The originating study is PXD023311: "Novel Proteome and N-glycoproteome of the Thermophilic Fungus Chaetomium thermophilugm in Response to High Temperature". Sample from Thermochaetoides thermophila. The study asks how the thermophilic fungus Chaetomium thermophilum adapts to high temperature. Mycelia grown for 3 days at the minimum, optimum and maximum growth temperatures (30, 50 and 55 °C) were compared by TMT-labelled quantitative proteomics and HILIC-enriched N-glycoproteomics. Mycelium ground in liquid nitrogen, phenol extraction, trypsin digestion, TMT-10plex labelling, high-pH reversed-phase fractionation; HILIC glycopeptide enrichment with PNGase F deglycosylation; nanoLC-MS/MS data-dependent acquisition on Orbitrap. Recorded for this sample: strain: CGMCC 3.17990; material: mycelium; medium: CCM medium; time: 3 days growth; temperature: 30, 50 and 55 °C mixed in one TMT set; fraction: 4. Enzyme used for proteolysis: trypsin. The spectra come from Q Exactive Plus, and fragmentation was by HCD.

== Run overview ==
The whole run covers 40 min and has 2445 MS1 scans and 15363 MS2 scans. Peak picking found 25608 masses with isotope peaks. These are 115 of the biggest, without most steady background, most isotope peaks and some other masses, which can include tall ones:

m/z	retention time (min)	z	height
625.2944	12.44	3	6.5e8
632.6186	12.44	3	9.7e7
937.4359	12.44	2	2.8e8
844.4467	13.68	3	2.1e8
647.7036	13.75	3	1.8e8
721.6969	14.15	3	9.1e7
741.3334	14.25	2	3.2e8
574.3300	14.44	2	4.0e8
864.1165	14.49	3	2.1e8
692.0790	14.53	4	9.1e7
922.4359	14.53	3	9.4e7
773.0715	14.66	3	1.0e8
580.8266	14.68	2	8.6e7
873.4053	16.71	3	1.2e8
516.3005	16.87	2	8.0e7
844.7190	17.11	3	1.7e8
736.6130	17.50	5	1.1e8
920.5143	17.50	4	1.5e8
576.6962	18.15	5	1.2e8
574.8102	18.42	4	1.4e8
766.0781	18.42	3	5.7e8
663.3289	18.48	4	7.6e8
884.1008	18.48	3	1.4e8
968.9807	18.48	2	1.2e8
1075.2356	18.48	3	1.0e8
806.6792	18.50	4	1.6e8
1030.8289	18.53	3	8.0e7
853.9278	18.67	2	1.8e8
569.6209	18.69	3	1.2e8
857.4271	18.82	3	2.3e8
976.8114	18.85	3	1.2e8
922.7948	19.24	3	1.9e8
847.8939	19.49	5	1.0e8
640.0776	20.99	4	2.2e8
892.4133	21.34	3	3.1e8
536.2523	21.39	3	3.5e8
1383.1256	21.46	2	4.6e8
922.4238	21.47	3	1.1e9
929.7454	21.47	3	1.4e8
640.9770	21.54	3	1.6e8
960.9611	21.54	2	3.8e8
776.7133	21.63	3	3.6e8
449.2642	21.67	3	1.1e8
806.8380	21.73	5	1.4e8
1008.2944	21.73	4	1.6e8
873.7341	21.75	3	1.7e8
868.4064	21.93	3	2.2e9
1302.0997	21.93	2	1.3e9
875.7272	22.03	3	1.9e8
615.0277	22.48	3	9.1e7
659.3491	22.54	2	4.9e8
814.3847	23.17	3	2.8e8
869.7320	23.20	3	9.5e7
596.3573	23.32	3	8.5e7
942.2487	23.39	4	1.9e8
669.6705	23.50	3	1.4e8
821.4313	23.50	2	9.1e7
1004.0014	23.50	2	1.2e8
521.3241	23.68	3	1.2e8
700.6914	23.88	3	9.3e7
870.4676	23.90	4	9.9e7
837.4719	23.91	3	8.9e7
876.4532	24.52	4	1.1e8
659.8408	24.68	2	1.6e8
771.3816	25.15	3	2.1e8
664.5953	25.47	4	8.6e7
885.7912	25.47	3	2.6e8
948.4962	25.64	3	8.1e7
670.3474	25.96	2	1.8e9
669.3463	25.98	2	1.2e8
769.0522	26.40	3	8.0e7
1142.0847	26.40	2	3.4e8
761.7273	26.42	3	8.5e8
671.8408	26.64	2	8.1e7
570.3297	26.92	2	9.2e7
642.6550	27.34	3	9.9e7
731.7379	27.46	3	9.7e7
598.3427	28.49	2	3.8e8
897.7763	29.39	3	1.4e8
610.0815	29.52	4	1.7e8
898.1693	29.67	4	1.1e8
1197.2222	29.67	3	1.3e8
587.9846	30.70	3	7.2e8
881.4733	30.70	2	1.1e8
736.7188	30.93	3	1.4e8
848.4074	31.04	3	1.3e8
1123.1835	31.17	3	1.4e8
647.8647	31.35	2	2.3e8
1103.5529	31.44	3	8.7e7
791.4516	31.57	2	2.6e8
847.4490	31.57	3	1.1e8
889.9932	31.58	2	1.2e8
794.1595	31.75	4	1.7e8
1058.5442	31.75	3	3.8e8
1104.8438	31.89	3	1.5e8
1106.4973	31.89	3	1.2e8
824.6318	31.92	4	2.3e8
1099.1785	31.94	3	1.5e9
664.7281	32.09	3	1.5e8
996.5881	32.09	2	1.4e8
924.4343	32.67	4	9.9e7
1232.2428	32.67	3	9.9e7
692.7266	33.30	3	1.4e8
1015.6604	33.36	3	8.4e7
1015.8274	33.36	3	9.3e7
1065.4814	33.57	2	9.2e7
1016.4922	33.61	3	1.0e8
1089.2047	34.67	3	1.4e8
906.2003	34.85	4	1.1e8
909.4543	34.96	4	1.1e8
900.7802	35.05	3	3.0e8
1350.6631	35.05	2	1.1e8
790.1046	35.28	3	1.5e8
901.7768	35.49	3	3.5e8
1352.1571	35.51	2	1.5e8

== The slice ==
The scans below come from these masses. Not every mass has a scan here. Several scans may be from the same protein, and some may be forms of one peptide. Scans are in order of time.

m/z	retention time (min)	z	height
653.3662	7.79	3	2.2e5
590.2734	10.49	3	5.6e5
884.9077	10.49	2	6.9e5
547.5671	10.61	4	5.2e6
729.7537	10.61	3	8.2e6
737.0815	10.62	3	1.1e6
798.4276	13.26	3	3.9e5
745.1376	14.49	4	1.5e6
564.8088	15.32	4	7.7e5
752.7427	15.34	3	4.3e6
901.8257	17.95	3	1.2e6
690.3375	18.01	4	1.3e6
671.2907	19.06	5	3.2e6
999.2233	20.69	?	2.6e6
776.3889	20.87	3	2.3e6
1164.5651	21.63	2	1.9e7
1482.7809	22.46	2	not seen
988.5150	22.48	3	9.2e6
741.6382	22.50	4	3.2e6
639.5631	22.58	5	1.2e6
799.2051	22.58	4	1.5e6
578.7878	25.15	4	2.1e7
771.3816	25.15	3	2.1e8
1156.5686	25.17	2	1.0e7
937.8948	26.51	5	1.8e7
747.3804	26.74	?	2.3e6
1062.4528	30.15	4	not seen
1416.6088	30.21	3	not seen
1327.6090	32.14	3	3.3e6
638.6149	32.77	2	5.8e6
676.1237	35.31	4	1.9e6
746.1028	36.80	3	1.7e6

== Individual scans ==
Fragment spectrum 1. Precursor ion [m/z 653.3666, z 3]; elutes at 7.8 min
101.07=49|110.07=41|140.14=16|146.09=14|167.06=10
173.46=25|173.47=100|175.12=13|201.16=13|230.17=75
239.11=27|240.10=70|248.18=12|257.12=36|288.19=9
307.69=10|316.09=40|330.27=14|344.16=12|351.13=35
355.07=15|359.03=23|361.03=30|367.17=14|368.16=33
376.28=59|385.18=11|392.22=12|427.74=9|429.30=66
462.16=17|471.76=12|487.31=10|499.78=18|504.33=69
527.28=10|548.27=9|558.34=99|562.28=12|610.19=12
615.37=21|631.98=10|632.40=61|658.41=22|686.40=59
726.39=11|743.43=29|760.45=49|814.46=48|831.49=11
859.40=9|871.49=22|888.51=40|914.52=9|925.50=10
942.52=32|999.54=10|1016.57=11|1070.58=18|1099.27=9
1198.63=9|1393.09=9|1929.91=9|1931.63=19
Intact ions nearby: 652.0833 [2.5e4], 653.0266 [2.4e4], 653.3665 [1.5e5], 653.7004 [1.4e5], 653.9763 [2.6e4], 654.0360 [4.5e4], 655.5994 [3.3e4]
Best match: K(tmt)AEQQQQQQQQK(tmt)
Reliability: 0.90
Not ruled out: (tmt)-KAEQQQQQQQQK(tmt) (0.05)
Positional isomers that this scan does not fully resolve.
Protein: Heat shock protein 70-like protein (CTHT_0015230, G0S1X9, Chaetomium thermophilum)
Ion assignments, assuming the first: 558.34: b3+; 230.17: tag ion; 504.33: y2+; 429.30: b2+; 632.40: y3+; 686.40: b4+; 376.28: y1+; 101.07: immonium Q; 760.45: y4+; 814.46: b5+; 888.51: y5+; 257.12: int. QQ; 942.52: b6+; 743.43: y4-NH3+; 871.49: y5-NH3+; 658.41: a4+; 615.37: y3-NH3+; 1070.58: b7+; 330.27: a1+; 471.76: b6++; 385.18: int. QQQ; 1016.57: y6+; 999.54: y6-NH3+; 527.28: b7-NH3++; 487.31: y2-NH3+; 914.52: a6+; 1198.63: b8+

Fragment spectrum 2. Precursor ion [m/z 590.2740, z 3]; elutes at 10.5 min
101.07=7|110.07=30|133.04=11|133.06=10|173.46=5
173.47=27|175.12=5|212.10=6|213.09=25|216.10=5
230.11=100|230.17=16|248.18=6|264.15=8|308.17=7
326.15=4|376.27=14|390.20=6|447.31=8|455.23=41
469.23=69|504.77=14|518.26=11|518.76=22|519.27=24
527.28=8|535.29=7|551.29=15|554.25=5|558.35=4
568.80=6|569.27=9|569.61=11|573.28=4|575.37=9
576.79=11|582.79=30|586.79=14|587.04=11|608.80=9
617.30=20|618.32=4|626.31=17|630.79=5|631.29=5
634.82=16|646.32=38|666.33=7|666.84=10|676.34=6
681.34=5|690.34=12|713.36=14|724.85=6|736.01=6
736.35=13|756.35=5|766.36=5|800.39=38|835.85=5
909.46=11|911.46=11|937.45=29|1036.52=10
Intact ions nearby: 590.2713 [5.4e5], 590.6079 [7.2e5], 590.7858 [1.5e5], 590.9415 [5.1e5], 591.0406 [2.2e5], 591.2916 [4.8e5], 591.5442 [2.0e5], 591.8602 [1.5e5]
Best match: (tmt)-C(cam)QQPGHVQSQC(cam)PN
Reliability: 0.99
Not ruled out: nothing close
Protein: DNA-binding protein hexbp-like protein (CTHT_0063610, G0SEG0, Chaetomium thermophilum)
Ion assignments: 230.11: y2+; 469.23: b6++; 800.39: b5+; 646.32: b3+; 110.07: immonium H; 582.79: b8++; 937.45: b6+; 213.09: y2-NH3+; 519.27: int. PGHVQ; 518.76: b7++; 617.30: b9-H2O++; 626.31: b9++; 230.17: tag ion; 690.34: b10++; 518.26: b2+; 909.46: a6+; 133.04: immonium C(cam); 1036.52: b7+; 133.06: y1+; 101.07: immonium Q; 212.10: y2-H2O+; 390.20: b1+; 681.34: b10-H2O++; 216.10: int. QS; 618.32: a3+

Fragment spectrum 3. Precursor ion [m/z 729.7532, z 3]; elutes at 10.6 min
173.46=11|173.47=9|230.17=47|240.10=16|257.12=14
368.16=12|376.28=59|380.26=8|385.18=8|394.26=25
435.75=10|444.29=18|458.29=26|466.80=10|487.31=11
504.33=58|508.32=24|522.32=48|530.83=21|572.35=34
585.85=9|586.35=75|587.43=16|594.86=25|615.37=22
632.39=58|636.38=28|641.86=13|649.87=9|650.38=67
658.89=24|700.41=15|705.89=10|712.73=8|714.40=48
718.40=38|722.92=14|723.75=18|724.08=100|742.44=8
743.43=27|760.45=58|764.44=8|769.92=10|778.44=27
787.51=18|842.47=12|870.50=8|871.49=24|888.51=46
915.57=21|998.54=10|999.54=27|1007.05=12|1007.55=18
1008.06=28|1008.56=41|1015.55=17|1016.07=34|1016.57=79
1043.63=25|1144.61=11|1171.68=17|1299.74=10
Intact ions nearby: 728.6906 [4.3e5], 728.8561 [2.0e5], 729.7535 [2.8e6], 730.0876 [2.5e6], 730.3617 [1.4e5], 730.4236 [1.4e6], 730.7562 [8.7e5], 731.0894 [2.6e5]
Compared with scan 1, the neutral mass is about 229.16 Da heavier. The peaks in common include scan 1's y1+, y2+, y3+, y4+, y5+ and y6+. Shifted by that mass, divided by the ion's charge: scan 1's b3+ to 787.51, b4+ to 915.57, b5+ to 1043.63, b6+ to 1171.68, b6++ to 586.35.
Best match: (tmt)-K(tmt)AEQQQQQQQQK(tmt)
Reliability: 0.99
Not ruled out: nothing close
Protein: Heat shock protein 70-like protein (CTHT_0015230, G0S1X9, Chaetomium thermophilum)
Ion assignments: 724.08: precursor-NH3+++; 1016.57: y6+; 586.35: b6++; 650.38: b7++; 376.28: y1+; 504.33: y2+; 760.45: y4+; 632.39: y3+; 522.32: b5++; 714.40: b8++; 230.17: tag ion; 888.51: y5+; 999.54: y6-NH3+; 778.44: b9++; 743.43: y4-NH3+; 458.29: b4++; 394.26: b3++; 1043.63: b5+; 871.49: y5-NH3+; 615.37: y3-NH3+; 915.57: b4+; 787.51: b3+; 723.75: precursor-H2O+++; 1171.68: b6+; 587.43: b1+; 257.12: int. QQ; 641.86: b7-NH3++; 842.47: b10++; 487.31: y2-NH3+; 769.92: b9-NH3++; 705.89: b8-NH3++; 1299.74: b7+; 742.44: y4-H2O+; 385.18: int. QQQ

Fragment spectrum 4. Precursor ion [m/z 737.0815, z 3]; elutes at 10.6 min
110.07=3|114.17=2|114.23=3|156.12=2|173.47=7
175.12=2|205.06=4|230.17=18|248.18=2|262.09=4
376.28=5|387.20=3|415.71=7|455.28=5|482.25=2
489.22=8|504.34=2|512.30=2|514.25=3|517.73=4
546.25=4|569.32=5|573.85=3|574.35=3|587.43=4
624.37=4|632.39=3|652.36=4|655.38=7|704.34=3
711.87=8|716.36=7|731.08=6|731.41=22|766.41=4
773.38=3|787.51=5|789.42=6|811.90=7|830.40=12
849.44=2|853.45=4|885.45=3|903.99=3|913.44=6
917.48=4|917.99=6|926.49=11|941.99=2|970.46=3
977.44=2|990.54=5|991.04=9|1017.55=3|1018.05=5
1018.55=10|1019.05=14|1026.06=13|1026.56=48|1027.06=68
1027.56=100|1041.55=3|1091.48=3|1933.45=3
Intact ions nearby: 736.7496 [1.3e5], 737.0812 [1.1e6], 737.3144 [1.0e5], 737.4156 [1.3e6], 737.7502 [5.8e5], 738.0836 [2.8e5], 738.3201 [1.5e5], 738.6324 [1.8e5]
Best match: not identified

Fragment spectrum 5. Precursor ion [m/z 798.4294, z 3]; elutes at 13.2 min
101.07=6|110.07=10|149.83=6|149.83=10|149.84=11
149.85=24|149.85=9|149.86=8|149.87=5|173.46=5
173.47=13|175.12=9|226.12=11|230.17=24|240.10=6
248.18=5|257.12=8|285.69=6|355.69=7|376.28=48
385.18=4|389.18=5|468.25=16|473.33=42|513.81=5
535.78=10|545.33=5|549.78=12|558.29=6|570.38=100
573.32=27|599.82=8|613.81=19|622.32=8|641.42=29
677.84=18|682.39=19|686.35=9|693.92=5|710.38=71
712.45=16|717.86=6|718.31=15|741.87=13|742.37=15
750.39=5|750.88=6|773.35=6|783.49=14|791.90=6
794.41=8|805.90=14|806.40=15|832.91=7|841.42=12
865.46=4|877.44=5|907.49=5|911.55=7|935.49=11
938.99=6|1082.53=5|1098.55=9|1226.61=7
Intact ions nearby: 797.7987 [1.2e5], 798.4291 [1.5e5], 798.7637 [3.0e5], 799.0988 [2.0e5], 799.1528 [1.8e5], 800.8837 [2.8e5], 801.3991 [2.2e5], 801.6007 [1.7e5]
Best match: (tmt)-QSQHPQYQQQQAAAPPK(tmt)
Reliability: 0.99
Not ruled out: nothing close
Protein: Pseudouridylate synthase-like protein (CTHT_0004770, G0RXY9, Chaetomium thermophilum)
Ion assignments: 570.38: y3+; 710.38: b4+; 376.28: y1+; 473.33: y2+; 641.42: y4+; 573.32: b3+; 230.17: tag ion; 682.39: a4+; 613.81: b8++; 677.84: b9++; 468.25: b6++; 712.45: y5+; 742.37: b10++ M+1; 806.40: b11++ M+1; 783.49: y6+; 805.90: b11++; 741.87: b10++; 549.78: b7++; 841.42: b12++; 226.12: int. PQ; 935.49: b6+; 110.07: immonium H; 1098.55: b7+; 257.12: int. QQ; 911.55: y7+; 832.91: b12-NH3++; 1226.61: b8+; 355.69: b4++; 773.35: int. PQYQQQ; 285.69: y3++; 101.07: immonium Q; 389.18: int. PQY; 545.33: a3+; 385.18: int. QQQ

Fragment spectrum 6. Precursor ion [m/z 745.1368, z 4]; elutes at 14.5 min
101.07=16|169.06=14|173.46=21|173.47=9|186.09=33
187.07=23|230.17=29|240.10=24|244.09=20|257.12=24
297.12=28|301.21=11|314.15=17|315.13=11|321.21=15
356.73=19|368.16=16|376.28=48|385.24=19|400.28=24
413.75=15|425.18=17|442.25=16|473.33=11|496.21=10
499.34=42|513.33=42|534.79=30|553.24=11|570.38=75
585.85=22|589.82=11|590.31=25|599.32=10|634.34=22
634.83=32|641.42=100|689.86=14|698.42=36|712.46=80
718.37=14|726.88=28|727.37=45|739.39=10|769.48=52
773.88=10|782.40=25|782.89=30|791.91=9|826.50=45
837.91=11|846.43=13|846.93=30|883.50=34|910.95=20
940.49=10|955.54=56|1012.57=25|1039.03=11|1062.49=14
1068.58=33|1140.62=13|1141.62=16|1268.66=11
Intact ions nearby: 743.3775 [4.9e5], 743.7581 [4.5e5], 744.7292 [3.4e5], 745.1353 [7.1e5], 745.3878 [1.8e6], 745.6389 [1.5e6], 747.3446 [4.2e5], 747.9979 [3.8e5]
Best match: (tmt)-AVVAAAGGEGQQQQ(deam)GQAQGQGQGQHK(tmt)
Reliability: 0.25
Not ruled out: (tmt)-AVVAAAGGEGQQQQGQAQ(deam)GQGQGQHK(tmt) (0.25); (tmt)-AVVAAAGGEGQQQ(deam)QGQAQGQGQGQHK(tmt) (0.20); (tmt)-AVVAAAGGEGQQQQGQAQGQGQGQHK(tmt) picked at isotope +1 (0.15)
Protein: RRM domain-containing protein (CTHT_0002050, G0RZ83, Chaetomium thermophilum)
Ion assignments, assuming the first: 641.42: b5+; 712.46: b6+; 570.38: b4+; 955.54: b9+; 769.48: b7+; 376.28: y1+; 727.37: y12++ M+1; 826.50: b8+; 499.34: b3+; 513.33: y2+; 698.42: y4+; 883.50: y6+; 186.09: int. GQ; 1068.58: y8+; 634.83: y10++ M+1; 782.89: y13-NH3++; 534.79: y8++; 230.17: tag ion; 297.12: int. EGQ-H2O; 726.88: y12++; 1012.57: b10+; 590.31: y9-NH3++; 400.28: b2+; 257.12: int. QQ; 187.07: int. GE; 634.34: y10++; 244.09: int. GGE; 910.95: y15-NH3++; 314.15: int. GQQ; 442.25: y6++; 1141.62: b11+ M+1; 101.07: immonium Q; 689.86: y11-NH3++; 718.37: y12-NH3++; 169.06: int. GE-H2O; 1140.62: b11+; 301.21: b1+; 315.13: int. EGQ

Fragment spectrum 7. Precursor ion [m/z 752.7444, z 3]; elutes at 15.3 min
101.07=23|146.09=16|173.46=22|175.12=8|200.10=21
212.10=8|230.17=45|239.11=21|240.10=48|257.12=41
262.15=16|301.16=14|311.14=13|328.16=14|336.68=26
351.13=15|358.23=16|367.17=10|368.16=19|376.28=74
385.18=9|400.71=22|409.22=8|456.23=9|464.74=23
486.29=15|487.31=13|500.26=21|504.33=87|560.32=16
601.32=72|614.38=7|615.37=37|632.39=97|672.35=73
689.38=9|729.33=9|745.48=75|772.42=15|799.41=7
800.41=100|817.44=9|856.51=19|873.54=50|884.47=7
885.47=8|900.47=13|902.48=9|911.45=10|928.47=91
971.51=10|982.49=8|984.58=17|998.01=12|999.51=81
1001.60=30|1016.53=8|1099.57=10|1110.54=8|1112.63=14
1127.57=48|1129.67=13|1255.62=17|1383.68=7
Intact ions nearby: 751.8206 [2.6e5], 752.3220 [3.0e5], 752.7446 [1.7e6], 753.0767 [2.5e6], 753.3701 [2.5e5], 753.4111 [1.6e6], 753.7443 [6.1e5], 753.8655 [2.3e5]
Best match: (tmt)-QQDAQQAQQQQLQQK(tmt)
Reliability: 0.99
Not ruled out: nothing close
Protein: FHA domain-containing protein (CTHT_0004180, G0RZU1, Chaetomium thermophilum)
Ion assignments: 800.41: b5+; 632.39: y3+; 928.47: b6+; 504.33: y2+; 999.51: b7+; 745.48: y4+; 376.28: y1+; 672.35: b4+; 601.32: b3+; 873.54: y5+; 1127.57: b8+; 230.17: tag ion; 257.12: int. QQ; 615.37: y3-NH3+; 1001.60: y6+; 101.07: immonium Q; 200.10: int. AQ; 856.51: y5-NH3+; 1255.62: b9+; 984.58: y6-NH3+; 358.23: b1+; 772.42: a5+; 486.29: b2+; 1112.63: y7-NH3+; 328.16: int. AQQ; 900.47: a6+; 487.31: y2-NH3+; 971.51: a7+; 1099.57: a8+; 385.18: int. QQQ; 982.49: b7-NH3+; 1110.54: b8-NH3+; 1383.68: b10+; 614.38: y3-H2O+

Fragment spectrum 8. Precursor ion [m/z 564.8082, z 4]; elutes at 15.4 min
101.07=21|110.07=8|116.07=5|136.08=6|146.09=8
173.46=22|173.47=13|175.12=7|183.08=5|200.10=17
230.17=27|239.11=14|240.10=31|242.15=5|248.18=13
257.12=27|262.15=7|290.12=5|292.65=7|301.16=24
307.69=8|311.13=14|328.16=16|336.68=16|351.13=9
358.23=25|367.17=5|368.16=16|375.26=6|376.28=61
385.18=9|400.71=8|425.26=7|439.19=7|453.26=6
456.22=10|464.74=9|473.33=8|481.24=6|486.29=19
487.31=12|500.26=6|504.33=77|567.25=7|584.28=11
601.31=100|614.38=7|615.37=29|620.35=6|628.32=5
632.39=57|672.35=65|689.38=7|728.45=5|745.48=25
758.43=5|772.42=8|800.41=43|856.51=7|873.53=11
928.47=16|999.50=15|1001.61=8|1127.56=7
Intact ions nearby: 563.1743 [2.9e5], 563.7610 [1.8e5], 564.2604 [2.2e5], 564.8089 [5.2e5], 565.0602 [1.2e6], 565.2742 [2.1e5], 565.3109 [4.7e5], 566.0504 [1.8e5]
Same neutral mass as scan 7, in a different charge state and at about the same time. Recurring here: that scan's b6+, b7+, b8+, y1+, y2+, y3+, y4+ and y5+.
Best match: (tmt)-QQDAQQAQQQQLQQK(tmt)
Reliability: 0.99
Not ruled out: nothing close
Protein: FHA domain-containing protein (CTHT_0004180, G0RZU1, Chaetomium thermophilum)
Ion assignments: 601.31: b3+; 504.33: y2+; 672.35: b4+; 376.28: y1+; 632.39: y3+; 800.41: b5+; 615.37: y3-NH3+; 230.17: tag ion; 257.12: int. QQ; 745.48: y4+; 358.23: b1+; 101.07: immonium Q; 486.29: b2+; 200.10: int. AQ; 328.16: int. AQQ; 928.47: b6+; 999.50: b7+; 487.31: y2-NH3+; 584.28: b3-NH3+; 873.53: y5+; 456.22: int. QQAQ; 385.18: int. QQQ; 772.42: a5+; 1127.56: b8+; 856.51: y5-NH3+; 614.38: y3-H2O+; 242.15: int. QL; 728.45: y4-NH3+

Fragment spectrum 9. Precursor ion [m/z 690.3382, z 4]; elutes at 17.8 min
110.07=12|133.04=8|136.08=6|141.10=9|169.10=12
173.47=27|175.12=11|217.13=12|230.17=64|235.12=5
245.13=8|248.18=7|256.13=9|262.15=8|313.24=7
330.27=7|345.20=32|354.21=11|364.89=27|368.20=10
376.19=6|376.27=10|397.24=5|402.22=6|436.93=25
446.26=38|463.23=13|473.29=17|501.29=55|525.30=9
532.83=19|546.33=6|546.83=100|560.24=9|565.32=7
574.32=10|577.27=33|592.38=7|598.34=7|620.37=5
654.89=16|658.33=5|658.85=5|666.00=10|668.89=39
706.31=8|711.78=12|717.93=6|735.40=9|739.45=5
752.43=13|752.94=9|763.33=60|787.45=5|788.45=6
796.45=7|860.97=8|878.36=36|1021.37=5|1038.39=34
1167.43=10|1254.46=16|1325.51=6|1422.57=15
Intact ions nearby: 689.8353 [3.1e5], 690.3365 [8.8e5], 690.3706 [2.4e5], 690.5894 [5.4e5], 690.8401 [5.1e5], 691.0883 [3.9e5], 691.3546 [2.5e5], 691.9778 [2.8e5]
Best match: (tmt)-N(deam)GVPHK(tmt)PFPASEC(cam)DGENSNSR
Reliability: 0.99
Not ruled out: nothing close
Protein: Tubulin folding cofactor C-like protein (CTHT_0016400, G0S291, Chaetomium thermophilum)
Ion assignments: 546.83: b6++; 230.17: tag ion; 763.33: y7+; 501.29: b3+; 668.89: b8++; 446.26: b8+++; 878.36: y8+; 1038.39: y9+; 577.27: y5+; 345.20: b1+; 364.89: b6+++; 473.29: a3+; 1254.46: y11+; 1422.57: y13+; 463.23: y4+; 711.78: y13++; 169.10: int. PA; 110.07: immonium H; 175.12: y1+; 368.20: b5++; 666.00: b14+++; 1167.43: y10+; 574.32: b12+++; 752.94: b10++; 256.13: int. PAS; 560.24: y5-NH3+; 141.10: int. PA-CO; 735.40: b5+; 133.04: immonium C(cam); 262.15: y2+; 245.13: y2-NH3+; 706.31: y6+; 860.97: b12++; 592.38: int. PHK(tmt); 598.34: b4+; 796.45: b11++; 402.22: b2+; 1325.51: y12+; 376.19: y3+; 787.45: b11-H2O++; 739.45: int. HK(tmt)PF; 235.12: int. PH; 397.24: b7+++; 1021.37: y9-NH3+

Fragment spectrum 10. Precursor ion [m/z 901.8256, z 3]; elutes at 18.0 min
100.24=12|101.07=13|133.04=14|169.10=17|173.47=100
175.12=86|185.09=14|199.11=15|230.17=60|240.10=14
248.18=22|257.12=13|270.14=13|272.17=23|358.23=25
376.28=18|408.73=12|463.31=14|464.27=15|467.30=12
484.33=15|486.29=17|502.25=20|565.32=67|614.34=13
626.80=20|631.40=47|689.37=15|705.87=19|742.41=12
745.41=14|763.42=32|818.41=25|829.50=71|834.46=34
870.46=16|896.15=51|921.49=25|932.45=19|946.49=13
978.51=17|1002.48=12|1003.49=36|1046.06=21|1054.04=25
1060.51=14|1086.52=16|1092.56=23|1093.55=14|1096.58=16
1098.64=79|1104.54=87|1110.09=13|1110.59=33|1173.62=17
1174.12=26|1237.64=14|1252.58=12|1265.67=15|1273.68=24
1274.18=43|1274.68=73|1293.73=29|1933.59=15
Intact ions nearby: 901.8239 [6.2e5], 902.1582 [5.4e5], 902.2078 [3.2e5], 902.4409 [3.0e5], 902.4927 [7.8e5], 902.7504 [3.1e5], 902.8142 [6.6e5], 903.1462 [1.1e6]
Best match: (tmt)-QQQQQQQQRPQQQQSLPVLR
Reliability: 0.99
Not ruled out: nothing close
Protein: RING-type domain-containing protein (CTHT_0038980, G0S3V1, Chaetomium thermophilum)
Ion assignments: 175.12: y1+; 230.17: tag ion; 896.15: precursor-NH3+++; 1293.73: y11+; 1174.12: y19++ M+1; 358.23: b1+; 1054.04: b15++; 705.87: b9++; 486.29: b2+; 1173.62: y19++; 870.46: b5+; 484.33: y4+; 614.34: b3+; 946.49: b13++; 101.07: immonium Q; 742.41: b4+; 467.30: y4-NH3+

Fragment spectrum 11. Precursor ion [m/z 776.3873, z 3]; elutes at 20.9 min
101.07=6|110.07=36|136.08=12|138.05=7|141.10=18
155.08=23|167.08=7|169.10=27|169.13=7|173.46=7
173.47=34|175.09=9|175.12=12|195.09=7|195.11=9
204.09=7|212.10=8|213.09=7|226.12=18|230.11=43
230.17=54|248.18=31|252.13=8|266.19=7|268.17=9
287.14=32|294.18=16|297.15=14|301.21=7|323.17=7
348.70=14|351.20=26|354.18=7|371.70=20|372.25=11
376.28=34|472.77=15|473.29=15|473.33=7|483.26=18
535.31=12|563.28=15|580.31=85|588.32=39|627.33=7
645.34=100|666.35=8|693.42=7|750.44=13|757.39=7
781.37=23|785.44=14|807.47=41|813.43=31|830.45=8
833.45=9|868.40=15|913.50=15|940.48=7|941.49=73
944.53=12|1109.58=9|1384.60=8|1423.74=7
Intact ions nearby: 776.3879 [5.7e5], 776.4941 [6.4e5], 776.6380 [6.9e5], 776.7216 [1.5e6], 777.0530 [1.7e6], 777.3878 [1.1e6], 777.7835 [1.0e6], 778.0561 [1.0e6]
Best match: (tmt)-AAYMDSW(ox)NAEHGGISNK(tmt) picked at isotope +2
Reliability: 0.25
Not ruled out: nothing close
Protein: Probable alpha/beta-glucosidase agdC (CTHT_0050770, G0SD45, Chaetomium thermophilum), if the peptide is right
Ion assignments: 230.17: tag ion; 110.07: immonium H; 376.28: y1+; 781.37: b5+; 868.40: b6+; 473.29: y2-NH3+; 136.08: immonium Y; 535.31: b3+; 372.25: b2+; 666.35: b4+; 1384.60: b10+; 301.21: b1+

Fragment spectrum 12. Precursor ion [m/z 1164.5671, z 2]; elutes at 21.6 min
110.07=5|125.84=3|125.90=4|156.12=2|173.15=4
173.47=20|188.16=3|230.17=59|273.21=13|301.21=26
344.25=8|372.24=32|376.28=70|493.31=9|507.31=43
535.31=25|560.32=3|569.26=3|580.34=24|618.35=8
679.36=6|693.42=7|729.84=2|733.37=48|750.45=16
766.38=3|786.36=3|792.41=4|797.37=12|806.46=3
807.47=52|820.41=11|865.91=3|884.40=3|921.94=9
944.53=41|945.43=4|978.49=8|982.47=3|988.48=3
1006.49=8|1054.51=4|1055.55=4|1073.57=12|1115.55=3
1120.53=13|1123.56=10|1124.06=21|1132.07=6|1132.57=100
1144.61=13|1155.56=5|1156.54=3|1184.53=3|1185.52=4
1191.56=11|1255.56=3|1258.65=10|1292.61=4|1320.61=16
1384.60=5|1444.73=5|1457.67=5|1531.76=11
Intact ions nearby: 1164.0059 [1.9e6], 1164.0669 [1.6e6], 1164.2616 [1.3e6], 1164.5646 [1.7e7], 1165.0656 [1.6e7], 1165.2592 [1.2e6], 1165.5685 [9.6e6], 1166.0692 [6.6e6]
Best match: (tmt)-AAYM(ox)DSWNAEHGGISN(deam)K(tmt) picked at isotope +2
Reliability: 0.80
Not ruled out: (tmt)-AAYM(ox)DSWNAEHGGISNK(tmt) picked at isotope +3 (0.05)
A deamidated peptide is hard to tell from a heavier isotope of the unmodified one.
Protein: Probable alpha/beta-glucosidase agdC (CTHT_0050770, G0SD45, Chaetomium thermophilum)
Ion assignments, assuming the first: 376.28: y1+; 230.17: tag ion; 733.37: b5-CH4SO+; 507.31: a3+; 372.24: b2+; 301.21: b1+; 535.31: b3+; 1320.61: b10-CH4SO+; 1120.53: b8-CH4SO+; 273.21: a1+; 797.37: b5+; 1191.56: b9-CH4SO+; 820.41: b6-CH4SO+; 344.25: a2+; 1006.49: b7-CH4SO+; 618.35: b4-CH4SO+; 1457.67: b11-CH4SO+; 110.07: immonium H; 1384.60: b10+; 1185.52: b8+ M+1; 884.40: b6+; 1255.56: b9+; 1184.53: b8+; 560.32: y3-H2O+

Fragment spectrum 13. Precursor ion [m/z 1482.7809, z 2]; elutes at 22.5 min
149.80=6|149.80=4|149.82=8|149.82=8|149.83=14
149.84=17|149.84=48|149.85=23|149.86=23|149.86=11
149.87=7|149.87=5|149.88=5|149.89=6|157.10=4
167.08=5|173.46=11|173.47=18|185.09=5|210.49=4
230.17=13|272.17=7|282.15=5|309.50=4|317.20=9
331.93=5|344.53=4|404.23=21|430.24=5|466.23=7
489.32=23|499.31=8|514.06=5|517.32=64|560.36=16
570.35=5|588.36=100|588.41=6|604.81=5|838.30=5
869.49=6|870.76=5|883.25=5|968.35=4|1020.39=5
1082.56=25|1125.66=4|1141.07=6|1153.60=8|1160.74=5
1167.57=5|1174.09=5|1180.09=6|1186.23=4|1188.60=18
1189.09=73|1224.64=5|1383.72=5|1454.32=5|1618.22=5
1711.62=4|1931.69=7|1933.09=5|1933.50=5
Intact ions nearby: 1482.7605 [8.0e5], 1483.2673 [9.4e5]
Best match: (tmt)-SSLAPPSPSPSVGSTASAAPGGGPTSVGTPR picked at isotope +1
Reliability: 0.90
Not ruled out: nothing close
Protein: Putative transcription initiation factor (CTHT_0041450, G0SA94, Chaetomium thermophilum)
Ion assignments: 588.36: b4+; 1189.09: y27++ M+1; 517.32: b3+; 1082.56: y12+; 489.32: a3+; 404.23: b2+; 1188.60: y27++; 560.36: a4+; 230.17: tag ion; 317.20: b1+; 499.31: b3-H2O+; 1153.60: y13+; 466.23: int. PPSPS; 272.17: y2+; 1180.09: y27-NH3++; 869.49: b7+; 282.15: int. PPS; 430.24: y4+; 1224.64: y14+; 570.35: b4-H2O+

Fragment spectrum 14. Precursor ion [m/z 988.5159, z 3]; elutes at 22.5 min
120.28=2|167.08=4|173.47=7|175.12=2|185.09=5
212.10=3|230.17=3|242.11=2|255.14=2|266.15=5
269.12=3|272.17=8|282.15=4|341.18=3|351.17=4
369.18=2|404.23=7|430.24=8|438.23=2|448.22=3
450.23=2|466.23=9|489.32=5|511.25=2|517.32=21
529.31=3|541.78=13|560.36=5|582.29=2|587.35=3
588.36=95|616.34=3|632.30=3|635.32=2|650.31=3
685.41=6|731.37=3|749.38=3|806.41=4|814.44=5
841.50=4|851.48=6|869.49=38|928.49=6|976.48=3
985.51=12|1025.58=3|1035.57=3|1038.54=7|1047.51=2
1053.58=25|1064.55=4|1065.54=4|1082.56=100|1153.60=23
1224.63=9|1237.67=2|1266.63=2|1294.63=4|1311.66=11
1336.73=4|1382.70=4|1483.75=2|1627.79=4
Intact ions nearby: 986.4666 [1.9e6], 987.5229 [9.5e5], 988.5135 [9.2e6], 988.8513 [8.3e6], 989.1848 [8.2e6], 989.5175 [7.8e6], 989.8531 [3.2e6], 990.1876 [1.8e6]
Best match: (tmt)-SSLAPPSPSPSVGSTASAAPGGGPTSVGTPR
Reliability: 0.99
Not ruled out: nothing close
Protein: Putative transcription initiation factor (CTHT_0041450, G0SA94, Chaetomium thermophilum)
Ion assignments: 1082.56: y12+; 588.36: b4+; 869.49: b7+; 1053.58: b9+; 1153.60: y13+; 517.32: b3+; 541.78: y12++; 985.51: y11+; 1311.66: y15+; 1224.63: y14+; 466.23: int. PPSPS; 272.17: y2+; 430.24: y4+; 404.23: b2+; 928.49: y10+; 685.41: b5+; 851.48: b7-H2O+; 489.32: a3+; 814.44: y8+; 185.09: int. PS; 560.36: a4+; 266.15: int. APP; 1065.54: y12-NH3+; 1294.63: y15-NH3+; 1336.73: b12+; 167.08: int. PS-H2O; 1382.70: y16+; 841.50: a7+; 282.15: int. PPS; 1627.79: y19+; 1064.55: y12-H2O+; 341.18: int. PSVG; 616.34: y6+; 230.17: tag ion; 212.10: int. PGG; 1035.57: b9-H2O+; 1025.58: a9+; 529.31: y5+; 269.12: int. PGGG; 1483.75: y17+; 1237.67: b11+; 369.18: int. PSPS; 255.14: y2-NH3+; 175.12: y1+

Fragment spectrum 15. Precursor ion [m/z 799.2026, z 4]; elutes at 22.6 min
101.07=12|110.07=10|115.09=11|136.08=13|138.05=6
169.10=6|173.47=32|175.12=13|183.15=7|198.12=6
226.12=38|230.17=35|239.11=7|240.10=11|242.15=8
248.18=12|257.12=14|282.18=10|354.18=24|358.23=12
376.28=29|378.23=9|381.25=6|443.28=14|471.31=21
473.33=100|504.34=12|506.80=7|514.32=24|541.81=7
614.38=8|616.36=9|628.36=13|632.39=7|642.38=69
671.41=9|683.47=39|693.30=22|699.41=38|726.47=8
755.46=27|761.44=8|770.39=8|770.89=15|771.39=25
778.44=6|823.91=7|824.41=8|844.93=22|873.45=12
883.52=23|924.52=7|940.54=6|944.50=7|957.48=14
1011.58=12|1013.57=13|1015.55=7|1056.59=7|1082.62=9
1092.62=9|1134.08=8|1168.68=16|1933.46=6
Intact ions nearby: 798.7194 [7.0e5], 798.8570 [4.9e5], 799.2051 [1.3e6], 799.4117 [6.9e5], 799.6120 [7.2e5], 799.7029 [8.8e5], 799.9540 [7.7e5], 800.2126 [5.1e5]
Best match: (tmt)-AAAAQLQQASQQNEK(tmt)PSATEPLPK(tmt)
Reliability: 0.90
Not ruled out: nothing close
Protein: RRM domain-containing protein (CTHT_0002050, G0RZ83, Chaetomium thermophilum)
Ion assignments: 473.33: y2+; 642.38: b5+; 683.47: y4+; 230.17: tag ion; 376.28: y1+; 755.46: b6+; 514.32: b4+; 883.52: b7+; 1168.68: y9+; 443.28: b3+; 101.07: immonium Q; 1011.58: b8+; 1082.62: b9+; 614.38: a5+; 1056.59: y15++; 940.54: y13-NH3++

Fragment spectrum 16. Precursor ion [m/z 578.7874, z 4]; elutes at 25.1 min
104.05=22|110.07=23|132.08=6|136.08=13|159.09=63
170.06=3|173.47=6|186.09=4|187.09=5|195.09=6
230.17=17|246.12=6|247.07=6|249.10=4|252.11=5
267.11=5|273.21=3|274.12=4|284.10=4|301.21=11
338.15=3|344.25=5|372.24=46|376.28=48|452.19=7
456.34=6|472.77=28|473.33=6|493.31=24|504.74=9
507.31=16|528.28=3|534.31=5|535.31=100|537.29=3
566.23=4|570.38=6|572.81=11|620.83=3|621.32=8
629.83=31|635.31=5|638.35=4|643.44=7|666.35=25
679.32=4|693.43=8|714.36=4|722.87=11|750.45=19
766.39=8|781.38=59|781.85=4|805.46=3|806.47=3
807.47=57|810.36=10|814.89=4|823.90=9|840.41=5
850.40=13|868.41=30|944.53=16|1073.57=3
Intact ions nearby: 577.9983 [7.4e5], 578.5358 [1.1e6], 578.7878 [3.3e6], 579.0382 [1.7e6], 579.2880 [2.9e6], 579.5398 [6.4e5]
Best match: (tmt)-AAYMDSWNAEHGGISN(deam)K(tmt) picked at isotope +2
Reliability: 0.90
Not ruled out: nothing close
Protein: Probable alpha/beta-glucosidase agdC (CTHT_0050770, G0SD45, Chaetomium thermophilum)
Ion assignments: 535.31: b3+; 159.09: immonium W; 781.38: b5+; 807.47: y6+ M+2; 376.28: y1+; 372.24: b2+; 868.41: b6+; 666.35: b4+; 110.07: immonium H; 104.05: immonium M; 230.17: tag ion; 507.31: a3+; 850.40: b6-H2O+; 136.08: immonium Y; 301.21: b1+; 810.36: b13++; 452.19: int. NAEH; 195.09: int. HG; 246.12: int. SW-CO; 247.07: int. MD; 267.11: int. EH; 344.25: a2+; 252.11: int. HGG; 840.41: a6+; 638.35: a4+; 274.12: int. SW; 186.09: int. NA; 781.85: b12++; 249.10: int. EH-H2O; 806.47: y6+ M+1; 338.15: int. AEH; 805.46: y6+; 273.21: a1+

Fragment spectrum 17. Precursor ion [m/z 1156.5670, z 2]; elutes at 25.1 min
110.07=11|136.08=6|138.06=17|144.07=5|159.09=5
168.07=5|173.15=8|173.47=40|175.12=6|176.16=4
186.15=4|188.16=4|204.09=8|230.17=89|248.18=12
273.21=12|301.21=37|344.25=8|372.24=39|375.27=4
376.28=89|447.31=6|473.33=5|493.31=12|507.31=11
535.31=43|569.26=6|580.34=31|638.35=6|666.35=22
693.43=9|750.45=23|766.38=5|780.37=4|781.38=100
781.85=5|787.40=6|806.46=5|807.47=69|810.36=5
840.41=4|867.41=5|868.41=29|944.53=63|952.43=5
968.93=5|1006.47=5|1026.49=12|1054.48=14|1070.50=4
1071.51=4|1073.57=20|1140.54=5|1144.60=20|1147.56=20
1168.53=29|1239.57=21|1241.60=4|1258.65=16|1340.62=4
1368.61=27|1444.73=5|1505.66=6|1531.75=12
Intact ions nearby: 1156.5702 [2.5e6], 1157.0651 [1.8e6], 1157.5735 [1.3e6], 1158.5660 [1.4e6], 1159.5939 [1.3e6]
Best match: (tmt)-AAYMDSWNAEHGGISN(deam)K(tmt) picked at isotope +2
Reliability: 0.85
Not ruled out: (tmt)-AAYMDSWNAEHGGISNK(tmt) picked at isotope +3 (0.05)
A deamidated peptide is hard to tell from a heavier isotope of the unmodified one.
Protein: Probable alpha/beta-glucosidase agdC (CTHT_0050770, G0SD45, Chaetomium thermophilum)
Ion assignments, assuming the first: 781.38: b5+; 230.17: tag ion; 376.28: y1+; 535.31: b3+; 372.24: b2+; 301.21: b1+; 868.41: b6+; 1168.53: b8+; 1368.61: b10+; 666.35: b4+; 1239.57: b9+; 1054.48: b7+; 273.21: a1+; 1026.49: a7+; 507.31: a3+; 110.07: immonium H; 344.25: a2+; 1505.66: b11+; 638.35: a4+; 136.08: immonium Y; 810.36: b13++; 781.85: b12++; 159.09: immonium W; 1140.54: a8+; 840.41: a6+; 1340.62: a10+

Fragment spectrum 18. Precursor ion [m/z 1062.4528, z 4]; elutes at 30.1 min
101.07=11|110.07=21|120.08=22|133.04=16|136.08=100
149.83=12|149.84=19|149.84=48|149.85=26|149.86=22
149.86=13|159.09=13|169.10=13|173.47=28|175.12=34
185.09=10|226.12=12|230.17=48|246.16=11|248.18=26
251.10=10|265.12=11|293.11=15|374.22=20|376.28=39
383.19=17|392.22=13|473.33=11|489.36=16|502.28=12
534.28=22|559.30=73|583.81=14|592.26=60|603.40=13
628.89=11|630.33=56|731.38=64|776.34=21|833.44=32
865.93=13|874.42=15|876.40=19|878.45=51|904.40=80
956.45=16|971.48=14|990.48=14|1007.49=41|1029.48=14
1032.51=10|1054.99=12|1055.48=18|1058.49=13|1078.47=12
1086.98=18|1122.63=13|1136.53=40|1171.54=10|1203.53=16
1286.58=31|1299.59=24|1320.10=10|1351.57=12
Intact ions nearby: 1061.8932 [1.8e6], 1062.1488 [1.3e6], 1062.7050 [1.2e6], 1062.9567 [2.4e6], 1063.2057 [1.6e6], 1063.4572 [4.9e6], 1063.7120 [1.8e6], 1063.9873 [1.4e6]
Best match: (tmt)-DSC(cam)PSQPGLDPIHNYM(ox)DYSYDSC(cam)YEEFTAGQQAR
Reliability: 0.99
Not ruled out: nothing close
Protein: Metalloprotease MEP1-like protein (CTHT_0064060, G0SEK4, Chaetomium thermophilum)
Ion assignments: 136.08: immonium Y; 904.40: b6+; 559.30: y5+; 731.38: y7+; 592.26: b3+; 630.33: y6+; 878.45: y8+; 230.17: tag ion; 1007.49: y9+; 1136.53: y10+; 175.12: y1+; 1286.58: b10+; 1299.59: y11+; 120.08: immonium F; 110.07: immonium H; 776.34: b5+; 374.22: y3+; 876.40: a6+; 1086.98: b17++; 383.19: int. PGLD; 133.04: immonium C(cam); 1203.53: b19-NH3++; 874.42: b14++; 293.11: int. YE; 502.28: y4+; 1078.47: b17-NH3++; 226.12: int. QP; 246.16: y2+; 101.07: immonium Q; 265.12: int. YE-CO; 185.09: int. PS; 251.10: int. YS

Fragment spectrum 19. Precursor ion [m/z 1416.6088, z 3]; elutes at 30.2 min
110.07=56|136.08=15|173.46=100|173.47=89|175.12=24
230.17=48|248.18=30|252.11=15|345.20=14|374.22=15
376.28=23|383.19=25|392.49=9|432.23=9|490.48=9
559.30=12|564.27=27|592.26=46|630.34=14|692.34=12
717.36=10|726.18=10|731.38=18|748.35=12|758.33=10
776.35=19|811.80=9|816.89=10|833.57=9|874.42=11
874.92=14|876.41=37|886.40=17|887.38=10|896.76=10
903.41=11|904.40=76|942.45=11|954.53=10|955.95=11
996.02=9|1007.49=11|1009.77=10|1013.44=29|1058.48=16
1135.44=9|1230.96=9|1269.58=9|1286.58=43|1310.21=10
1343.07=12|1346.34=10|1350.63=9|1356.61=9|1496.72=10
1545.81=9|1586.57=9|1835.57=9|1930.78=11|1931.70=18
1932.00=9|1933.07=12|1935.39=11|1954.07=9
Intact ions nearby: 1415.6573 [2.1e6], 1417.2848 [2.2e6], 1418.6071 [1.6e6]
Best match: (tmt)-DSC(cam)PSQPGLDPIHNYM(ox)DYSYDSC(cam)YEEFTAGQQAR picked at isotope +1
Reliability: 0.90
Not ruled out: nothing close
Protein: Metalloprotease MEP1-like protein (CTHT_0064060, G0SEK4, Chaetomium thermophilum)
Ion assignments: 904.40: b6+; 110.07: immonium H; 230.17: tag ion; 592.26: b3+; 1286.58: b10+; 876.41: a6+; 564.27: a3+; 383.19: int. PGLD; 175.12: y1+; 776.35: b5+; 731.38: y7+; 886.40: b6-H2O+; 1058.48: b8+; 252.11: int. HN; 136.08: immonium Y; 374.22: y3+; 630.34: y6+; 874.92: b14++ M+1; 345.20: b1+; 748.35: a5+; 559.30: y5+; 1007.49: y9+; 874.42: b14++; 955.95: b15++; 758.33: b5-H2O+; 1496.72: b12+; 887.38: b6-NH3+; 432.23: b2+; 1269.58: b10-NH3+

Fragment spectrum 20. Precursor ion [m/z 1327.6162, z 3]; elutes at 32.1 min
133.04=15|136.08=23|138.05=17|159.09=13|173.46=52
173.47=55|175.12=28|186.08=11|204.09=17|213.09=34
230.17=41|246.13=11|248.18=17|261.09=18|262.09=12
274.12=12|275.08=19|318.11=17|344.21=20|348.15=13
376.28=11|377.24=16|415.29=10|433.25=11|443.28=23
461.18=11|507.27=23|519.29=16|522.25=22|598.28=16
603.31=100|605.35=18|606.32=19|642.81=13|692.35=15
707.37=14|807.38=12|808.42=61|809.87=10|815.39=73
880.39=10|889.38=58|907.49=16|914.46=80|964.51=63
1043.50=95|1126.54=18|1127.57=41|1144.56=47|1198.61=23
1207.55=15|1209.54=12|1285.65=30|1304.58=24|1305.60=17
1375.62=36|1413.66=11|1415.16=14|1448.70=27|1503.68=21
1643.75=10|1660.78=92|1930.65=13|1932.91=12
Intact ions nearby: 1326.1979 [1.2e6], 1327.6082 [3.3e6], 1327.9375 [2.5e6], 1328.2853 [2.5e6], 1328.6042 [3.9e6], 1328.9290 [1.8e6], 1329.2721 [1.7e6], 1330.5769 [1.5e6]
Best match: (tmt)-NVC(cam)PDVETC(cam)AQNC(cam)IMEGIPDYSAYGVTTSGSSLR
Reliability: 0.90
Not ruled out: nothing close
Protein: Glucanase (CTHT_0045780, G0S9G3, Chaetomium thermophilum)
Ion assignments: 603.31: b3+; 1043.50: b7+; 1660.78: y16+; 914.46: b6+; 815.39: b5+; 964.51: y10+; 808.42: y8+; 1144.56: b8+; 230.17: tag ion; 1127.57: y11+; 1375.62: b10+; 213.09: int. PD; 1285.65: y13+; 175.12: y1+; 1448.70: y14+; 1304.58: b9+; 443.28: b2+; 136.08: immonium Y; 1198.61: y12+; 1503.68: b11+; 344.21: b1+; 275.08: int. NC(cam); 606.32: y6+; 261.09: int. ME; 1126.54: b8-H2O+; 318.11: int. MEG; 907.49: y9+; 519.29: y5+; 133.04: immonium C(cam); 707.37: y7+; 274.12: int. C(cam)I; 262.09: int. TC(cam); 461.18: int. TC(cam)AQ; 246.13: int. C(cam)I-CO; 1643.75: y16-NH3+; 415.29: a2+

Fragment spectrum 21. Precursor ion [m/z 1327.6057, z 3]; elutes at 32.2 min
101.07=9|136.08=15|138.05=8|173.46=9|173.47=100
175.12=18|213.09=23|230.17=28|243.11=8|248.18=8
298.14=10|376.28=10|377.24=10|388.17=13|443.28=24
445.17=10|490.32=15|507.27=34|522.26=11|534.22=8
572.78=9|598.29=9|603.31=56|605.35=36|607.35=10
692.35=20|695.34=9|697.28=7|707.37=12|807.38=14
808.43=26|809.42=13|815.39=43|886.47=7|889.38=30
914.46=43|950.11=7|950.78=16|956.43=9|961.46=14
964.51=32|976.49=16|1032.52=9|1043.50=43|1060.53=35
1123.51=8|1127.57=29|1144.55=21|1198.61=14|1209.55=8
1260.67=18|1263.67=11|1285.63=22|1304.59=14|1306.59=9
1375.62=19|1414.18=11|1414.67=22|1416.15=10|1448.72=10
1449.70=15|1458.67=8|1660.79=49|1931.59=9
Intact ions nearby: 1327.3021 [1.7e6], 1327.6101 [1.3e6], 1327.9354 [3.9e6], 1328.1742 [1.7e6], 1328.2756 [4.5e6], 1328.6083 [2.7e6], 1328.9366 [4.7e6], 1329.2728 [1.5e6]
Same precursor as scan 20 and at about the same time. Recurring here: that scan's b10+, y1+, y7+, y10+, y11+, y12+, y13+ and y16+.
Best match: (tmt)-NVC(cam)PDVETC(cam)AQNC(cam)IMEGIPDYSAYGVTTSGSSLR
Reliability: 0.99
Not ruled out: nothing close
Protein: Glucanase (CTHT_0045780, G0S9G3, Chaetomium thermophilum)
Ion assignments: 603.31: b3+; 1660.79: y16+; 914.46: b6+; 1043.50: b7+; 815.39: b5+; 964.51: y10+; 1127.57: y11+; 230.17: tag ion; 443.28: b2+; 213.09: int. PD; 1285.63: y13+; 1144.55: b8+; 1375.62: b10+; 175.12: y1+; 136.08: immonium Y; 1304.59: b9+; 1198.61: y12+; 388.17: int. NC(cam)I; 707.37: y7+; 101.07: immonium Q; 243.11: int. QN; 534.22: int. PDYSA; 697.28: int. PDYSAY; 886.47: a6+

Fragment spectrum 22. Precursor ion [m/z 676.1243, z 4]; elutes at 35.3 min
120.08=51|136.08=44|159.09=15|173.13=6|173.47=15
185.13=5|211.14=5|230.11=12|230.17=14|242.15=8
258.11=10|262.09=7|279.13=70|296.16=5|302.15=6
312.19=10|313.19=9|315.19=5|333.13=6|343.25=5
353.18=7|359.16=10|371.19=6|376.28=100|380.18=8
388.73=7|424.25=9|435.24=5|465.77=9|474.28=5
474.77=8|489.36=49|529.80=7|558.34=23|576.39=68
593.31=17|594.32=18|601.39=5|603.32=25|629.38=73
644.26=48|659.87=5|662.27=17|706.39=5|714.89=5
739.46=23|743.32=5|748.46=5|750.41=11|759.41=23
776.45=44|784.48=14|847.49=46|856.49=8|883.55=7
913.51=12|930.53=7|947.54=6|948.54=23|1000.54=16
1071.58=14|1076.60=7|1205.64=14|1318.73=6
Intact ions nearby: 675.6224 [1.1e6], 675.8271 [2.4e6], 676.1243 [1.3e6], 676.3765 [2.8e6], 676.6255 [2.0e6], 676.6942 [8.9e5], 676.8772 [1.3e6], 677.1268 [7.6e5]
Best match: (tmt)-ISQAFATQELQALASGN(deam)YSIK(tmt) picked at isotope +2
Reliability: 0.60
Not ruled out: (tmt)-ISQAFATQELQALASGNYSIK(tmt) picked at isotope +3 (0.30)
A deamidated peptide is hard to tell from a heavier isotope of the unmodified one.
Protein: Metalloprotease MEP1-like protein (CTHT_0064060, G0SEK4, Chaetomium thermophilum)
Ion assignments, assuming the first: 376.28: y1+; 629.38: b4+; 576.39: y3+; 120.08: immonium F; 489.36: y2+; 847.49: b6+; 136.08: immonium Y; 776.45: b5+; 948.54: b7+; 558.34: b3+; 739.46: y4+; 1205.64: b9+; 1071.58: y18++; 230.17: tag ion; 230.11: int. TQ; 359.16: int. TQE; 258.11: int. QE; 313.19: int. LQA; 242.15: int. LQ; 1076.60: b8+; 930.53: b7-H2O+; 353.18: int. QEL-H2O; 1318.73: b10+; 371.19: int. QEL; 748.46: a5+; 601.39: a4+; 343.25: b1+; 185.13: int. AL

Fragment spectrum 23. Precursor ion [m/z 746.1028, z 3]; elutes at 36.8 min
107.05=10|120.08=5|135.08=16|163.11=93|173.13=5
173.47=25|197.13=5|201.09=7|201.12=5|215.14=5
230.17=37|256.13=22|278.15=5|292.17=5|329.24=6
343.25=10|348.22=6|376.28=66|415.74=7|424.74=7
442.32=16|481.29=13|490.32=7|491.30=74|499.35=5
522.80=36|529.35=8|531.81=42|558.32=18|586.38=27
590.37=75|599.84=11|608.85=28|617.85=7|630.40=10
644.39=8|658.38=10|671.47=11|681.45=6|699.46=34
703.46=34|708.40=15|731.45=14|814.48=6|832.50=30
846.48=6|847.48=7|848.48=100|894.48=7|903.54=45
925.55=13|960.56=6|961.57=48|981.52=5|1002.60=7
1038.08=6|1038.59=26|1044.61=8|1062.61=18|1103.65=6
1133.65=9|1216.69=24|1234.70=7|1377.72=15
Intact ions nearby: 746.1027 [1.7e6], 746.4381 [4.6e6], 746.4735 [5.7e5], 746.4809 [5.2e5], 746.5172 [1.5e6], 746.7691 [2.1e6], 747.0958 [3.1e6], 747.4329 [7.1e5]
Best match: (tmt)-VLSTTN(deam)LTATVAELVDK(tmt) picked at isotope +2
Reliability: 0.90
Not ruled out: nothing close
Protein: Heat shock protein 70-like protein (CTHT_0015230, G0S1X9, Chaetomium thermophilum)
Ion assignments: 848.48: b6+ M+2; 590.37: y3+; 491.30: y2+; 376.28: y1+; 903.54: y6+; 230.17: tag ion; 703.46: y4+; 832.50: y5+; 442.32: b2+; 731.45: b5+; 630.40: b4+; 529.35: b3+; 847.48: b6+ M+1; 1002.60: y7+; 1103.65: y8+; 846.48: b6+; 814.48: y5-H2O+; 329.24: b1+

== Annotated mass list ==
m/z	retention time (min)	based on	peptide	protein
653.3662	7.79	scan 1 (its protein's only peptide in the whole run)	K(tmt)AEQQQQQQQQK(tmt) (site uncertain)	Heat shock protein 70-like protein (G0S1X9) (rests on one peptide)
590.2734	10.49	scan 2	(tmt)-C(cam)QQPGHVQSQC(cam)PN	DNA-binding protein hexbp-like protein (G0SEG0)
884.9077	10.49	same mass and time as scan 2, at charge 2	(tmt)-C(cam)QQPGHVQSQC(cam)PN	DNA-binding protein hexbp-like protein (G0SEG0)
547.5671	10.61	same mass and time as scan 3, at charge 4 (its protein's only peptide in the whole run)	(tmt)-K(tmt)AEQQQQQQQQK(tmt)	Heat shock protein 70-like protein (G0S1X9) (rests on one peptide)
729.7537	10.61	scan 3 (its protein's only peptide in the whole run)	(tmt)-K(tmt)AEQQQQQQQQK(tmt)	Heat shock protein 70-like protein (G0S1X9) (rests on one peptide)
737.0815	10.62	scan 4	unassigned	-
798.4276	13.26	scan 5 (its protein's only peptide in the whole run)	(tmt)-QSQHPQYQQQQAAAPPK(tmt)	Pseudouridylate synthase-like protein (G0RXY9) (rests on one peptide)
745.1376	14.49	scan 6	(tmt)-AVVAAAGGEGQQQQ(deam)GQAQGQGQGQHK(tmt) (modification uncertain)	RRM domain-containing protein (G0RZ83)
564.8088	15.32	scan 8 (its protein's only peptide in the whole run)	(tmt)-QQDAQQAQQQQLQQK(tmt)	FHA domain-containing protein (G0RZU1) (rests on one peptide)
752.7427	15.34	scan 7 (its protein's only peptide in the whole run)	(tmt)-QQDAQQAQQQQLQQK(tmt)	FHA domain-containing protein (G0RZU1) (rests on one peptide)
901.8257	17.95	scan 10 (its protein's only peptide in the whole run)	(tmt)-QQQQQQQQRPQQQQSLPVLR	RING-type domain-containing protein (G0S3V1) (rests on one peptide)
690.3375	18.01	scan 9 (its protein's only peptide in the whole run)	(tmt)-N(deam)GVPHK(tmt)PFPASEC(cam)DGENSNSR	Tubulin folding cofactor C-like protein (G0S291) (rests on one peptide)
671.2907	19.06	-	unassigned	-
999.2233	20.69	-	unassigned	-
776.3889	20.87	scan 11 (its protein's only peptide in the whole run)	(tmt)-AAYMDSW(ox)NAEHGGISNK(tmt) picked at isotope +2 (only a guess)	Probable alpha/beta-glucosidase agdC (G0SD45), if the peptide is right (rests on one peptide)
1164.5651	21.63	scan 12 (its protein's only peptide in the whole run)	(tmt)-AAYM(ox)DSWNAEHGGISN(deam)K(tmt) picked at isotope +2 (uncertain)	Probable alpha/beta-glucosidase agdC (G0SD45) (rests on one peptide)
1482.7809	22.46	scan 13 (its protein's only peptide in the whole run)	(tmt)-SSLAPPSPSPSVGSTASAAPGGGPTSVGTPR picked at isotope +1	Putative transcription initiation factor (G0SA94) (rests on one peptide)
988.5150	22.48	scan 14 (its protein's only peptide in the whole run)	(tmt)-SSLAPPSPSPSVGSTASAAPGGGPTSVGTPR	Putative transcription initiation factor (G0SA94) (rests on one peptide)
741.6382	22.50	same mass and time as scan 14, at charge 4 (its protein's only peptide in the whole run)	(tmt)-SSLAPPSPSPSVGSTASAAPGGGPTSVGTPR	Putative transcription initiation factor (G0SA94) (rests on one peptide)
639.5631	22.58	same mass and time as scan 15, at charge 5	(tmt)-AAAAQLQQASQQNEK(tmt)PSATEPLPK(tmt)	RRM domain-containing protein (G0RZ83)
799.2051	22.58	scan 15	(tmt)-AAAAQLQQASQQNEK(tmt)PSATEPLPK(tmt)	RRM domain-containing protein (G0RZ83)
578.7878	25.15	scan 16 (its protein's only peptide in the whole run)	(tmt)-AAYMDSWNAEHGGISN(deam)K(tmt) picked at isotope +2	Probable alpha/beta-glucosidase agdC (G0SD45) (rests on one peptide)
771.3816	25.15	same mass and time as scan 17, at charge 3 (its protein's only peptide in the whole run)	(tmt)-AAYMDSWNAEHGGISN(deam)K(tmt) picked at isotope +2	Probable alpha/beta-glucosidase agdC (G0SD45) (rests on one peptide)
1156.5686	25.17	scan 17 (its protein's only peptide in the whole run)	(tmt)-AAYMDSWNAEHGGISN(deam)K(tmt) picked at isotope +2	Probable alpha/beta-glucosidase agdC (G0SD45) (rests on one peptide)
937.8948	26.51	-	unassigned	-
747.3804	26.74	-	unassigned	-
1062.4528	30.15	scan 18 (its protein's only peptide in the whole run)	(tmt)-DSC(cam)PSQPGLDPIHNYM(ox)DYSYDSC(cam)YEEFTAGQQAR	Metalloprotease MEP1-like protein (G0SEK4) (rests on one peptide)
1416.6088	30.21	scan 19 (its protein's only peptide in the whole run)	(tmt)-DSC(cam)PSQPGLDPIHNYM(ox)DYSYDSC(cam)YEEFTAGQQAR picked at isotope +1	Metalloprotease MEP1-like protein (G0SEK4) (rests on one peptide)
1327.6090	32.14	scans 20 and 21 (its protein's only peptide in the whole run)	(tmt)-NVC(cam)PDVETC(cam)AQNC(cam)IMEGIPDYSAYGVTTSGSSLR	Glucanase (G0S9G3) (rests on one peptide)
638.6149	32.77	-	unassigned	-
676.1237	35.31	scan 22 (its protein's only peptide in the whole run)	(tmt)-ISQAFATQELQALASGN(deam)YSIK(tmt) picked at isotope +2 (uncertain)	Metalloprotease MEP1-like protein (G0SEK4) (rests on one peptide)
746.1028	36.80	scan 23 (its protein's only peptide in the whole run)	(tmt)-VLSTTN(deam)LTATVAELVDK(tmt) picked at isotope +2	Heat shock protein 70-like protein (G0S1X9) (rests on one peptide)

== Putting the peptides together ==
- Scans 1, 3 and 23: 2 peptides of Heat shock protein 70-like protein (CTHT_0015230, G0S1X9, Chaetomium thermophilum). These scans cover residues 527-543 and 1014-1025 of its 1037 residues.
- Scans 6 and 15: 2 peptides of RRM domain-containing protein (CTHT_0002050, G0RZ83, Chaetomium thermophilum). These scans cover residues 308-331 and 716-741 of its 805 residues.
- Scans 18, 19 and 22: 2 peptides of Metalloprotease MEP1-like protein (CTHT_0064060, G0SEK4, Chaetomium thermophilum). These scans cover residues 48-68 and 247-280 of its 292 residues.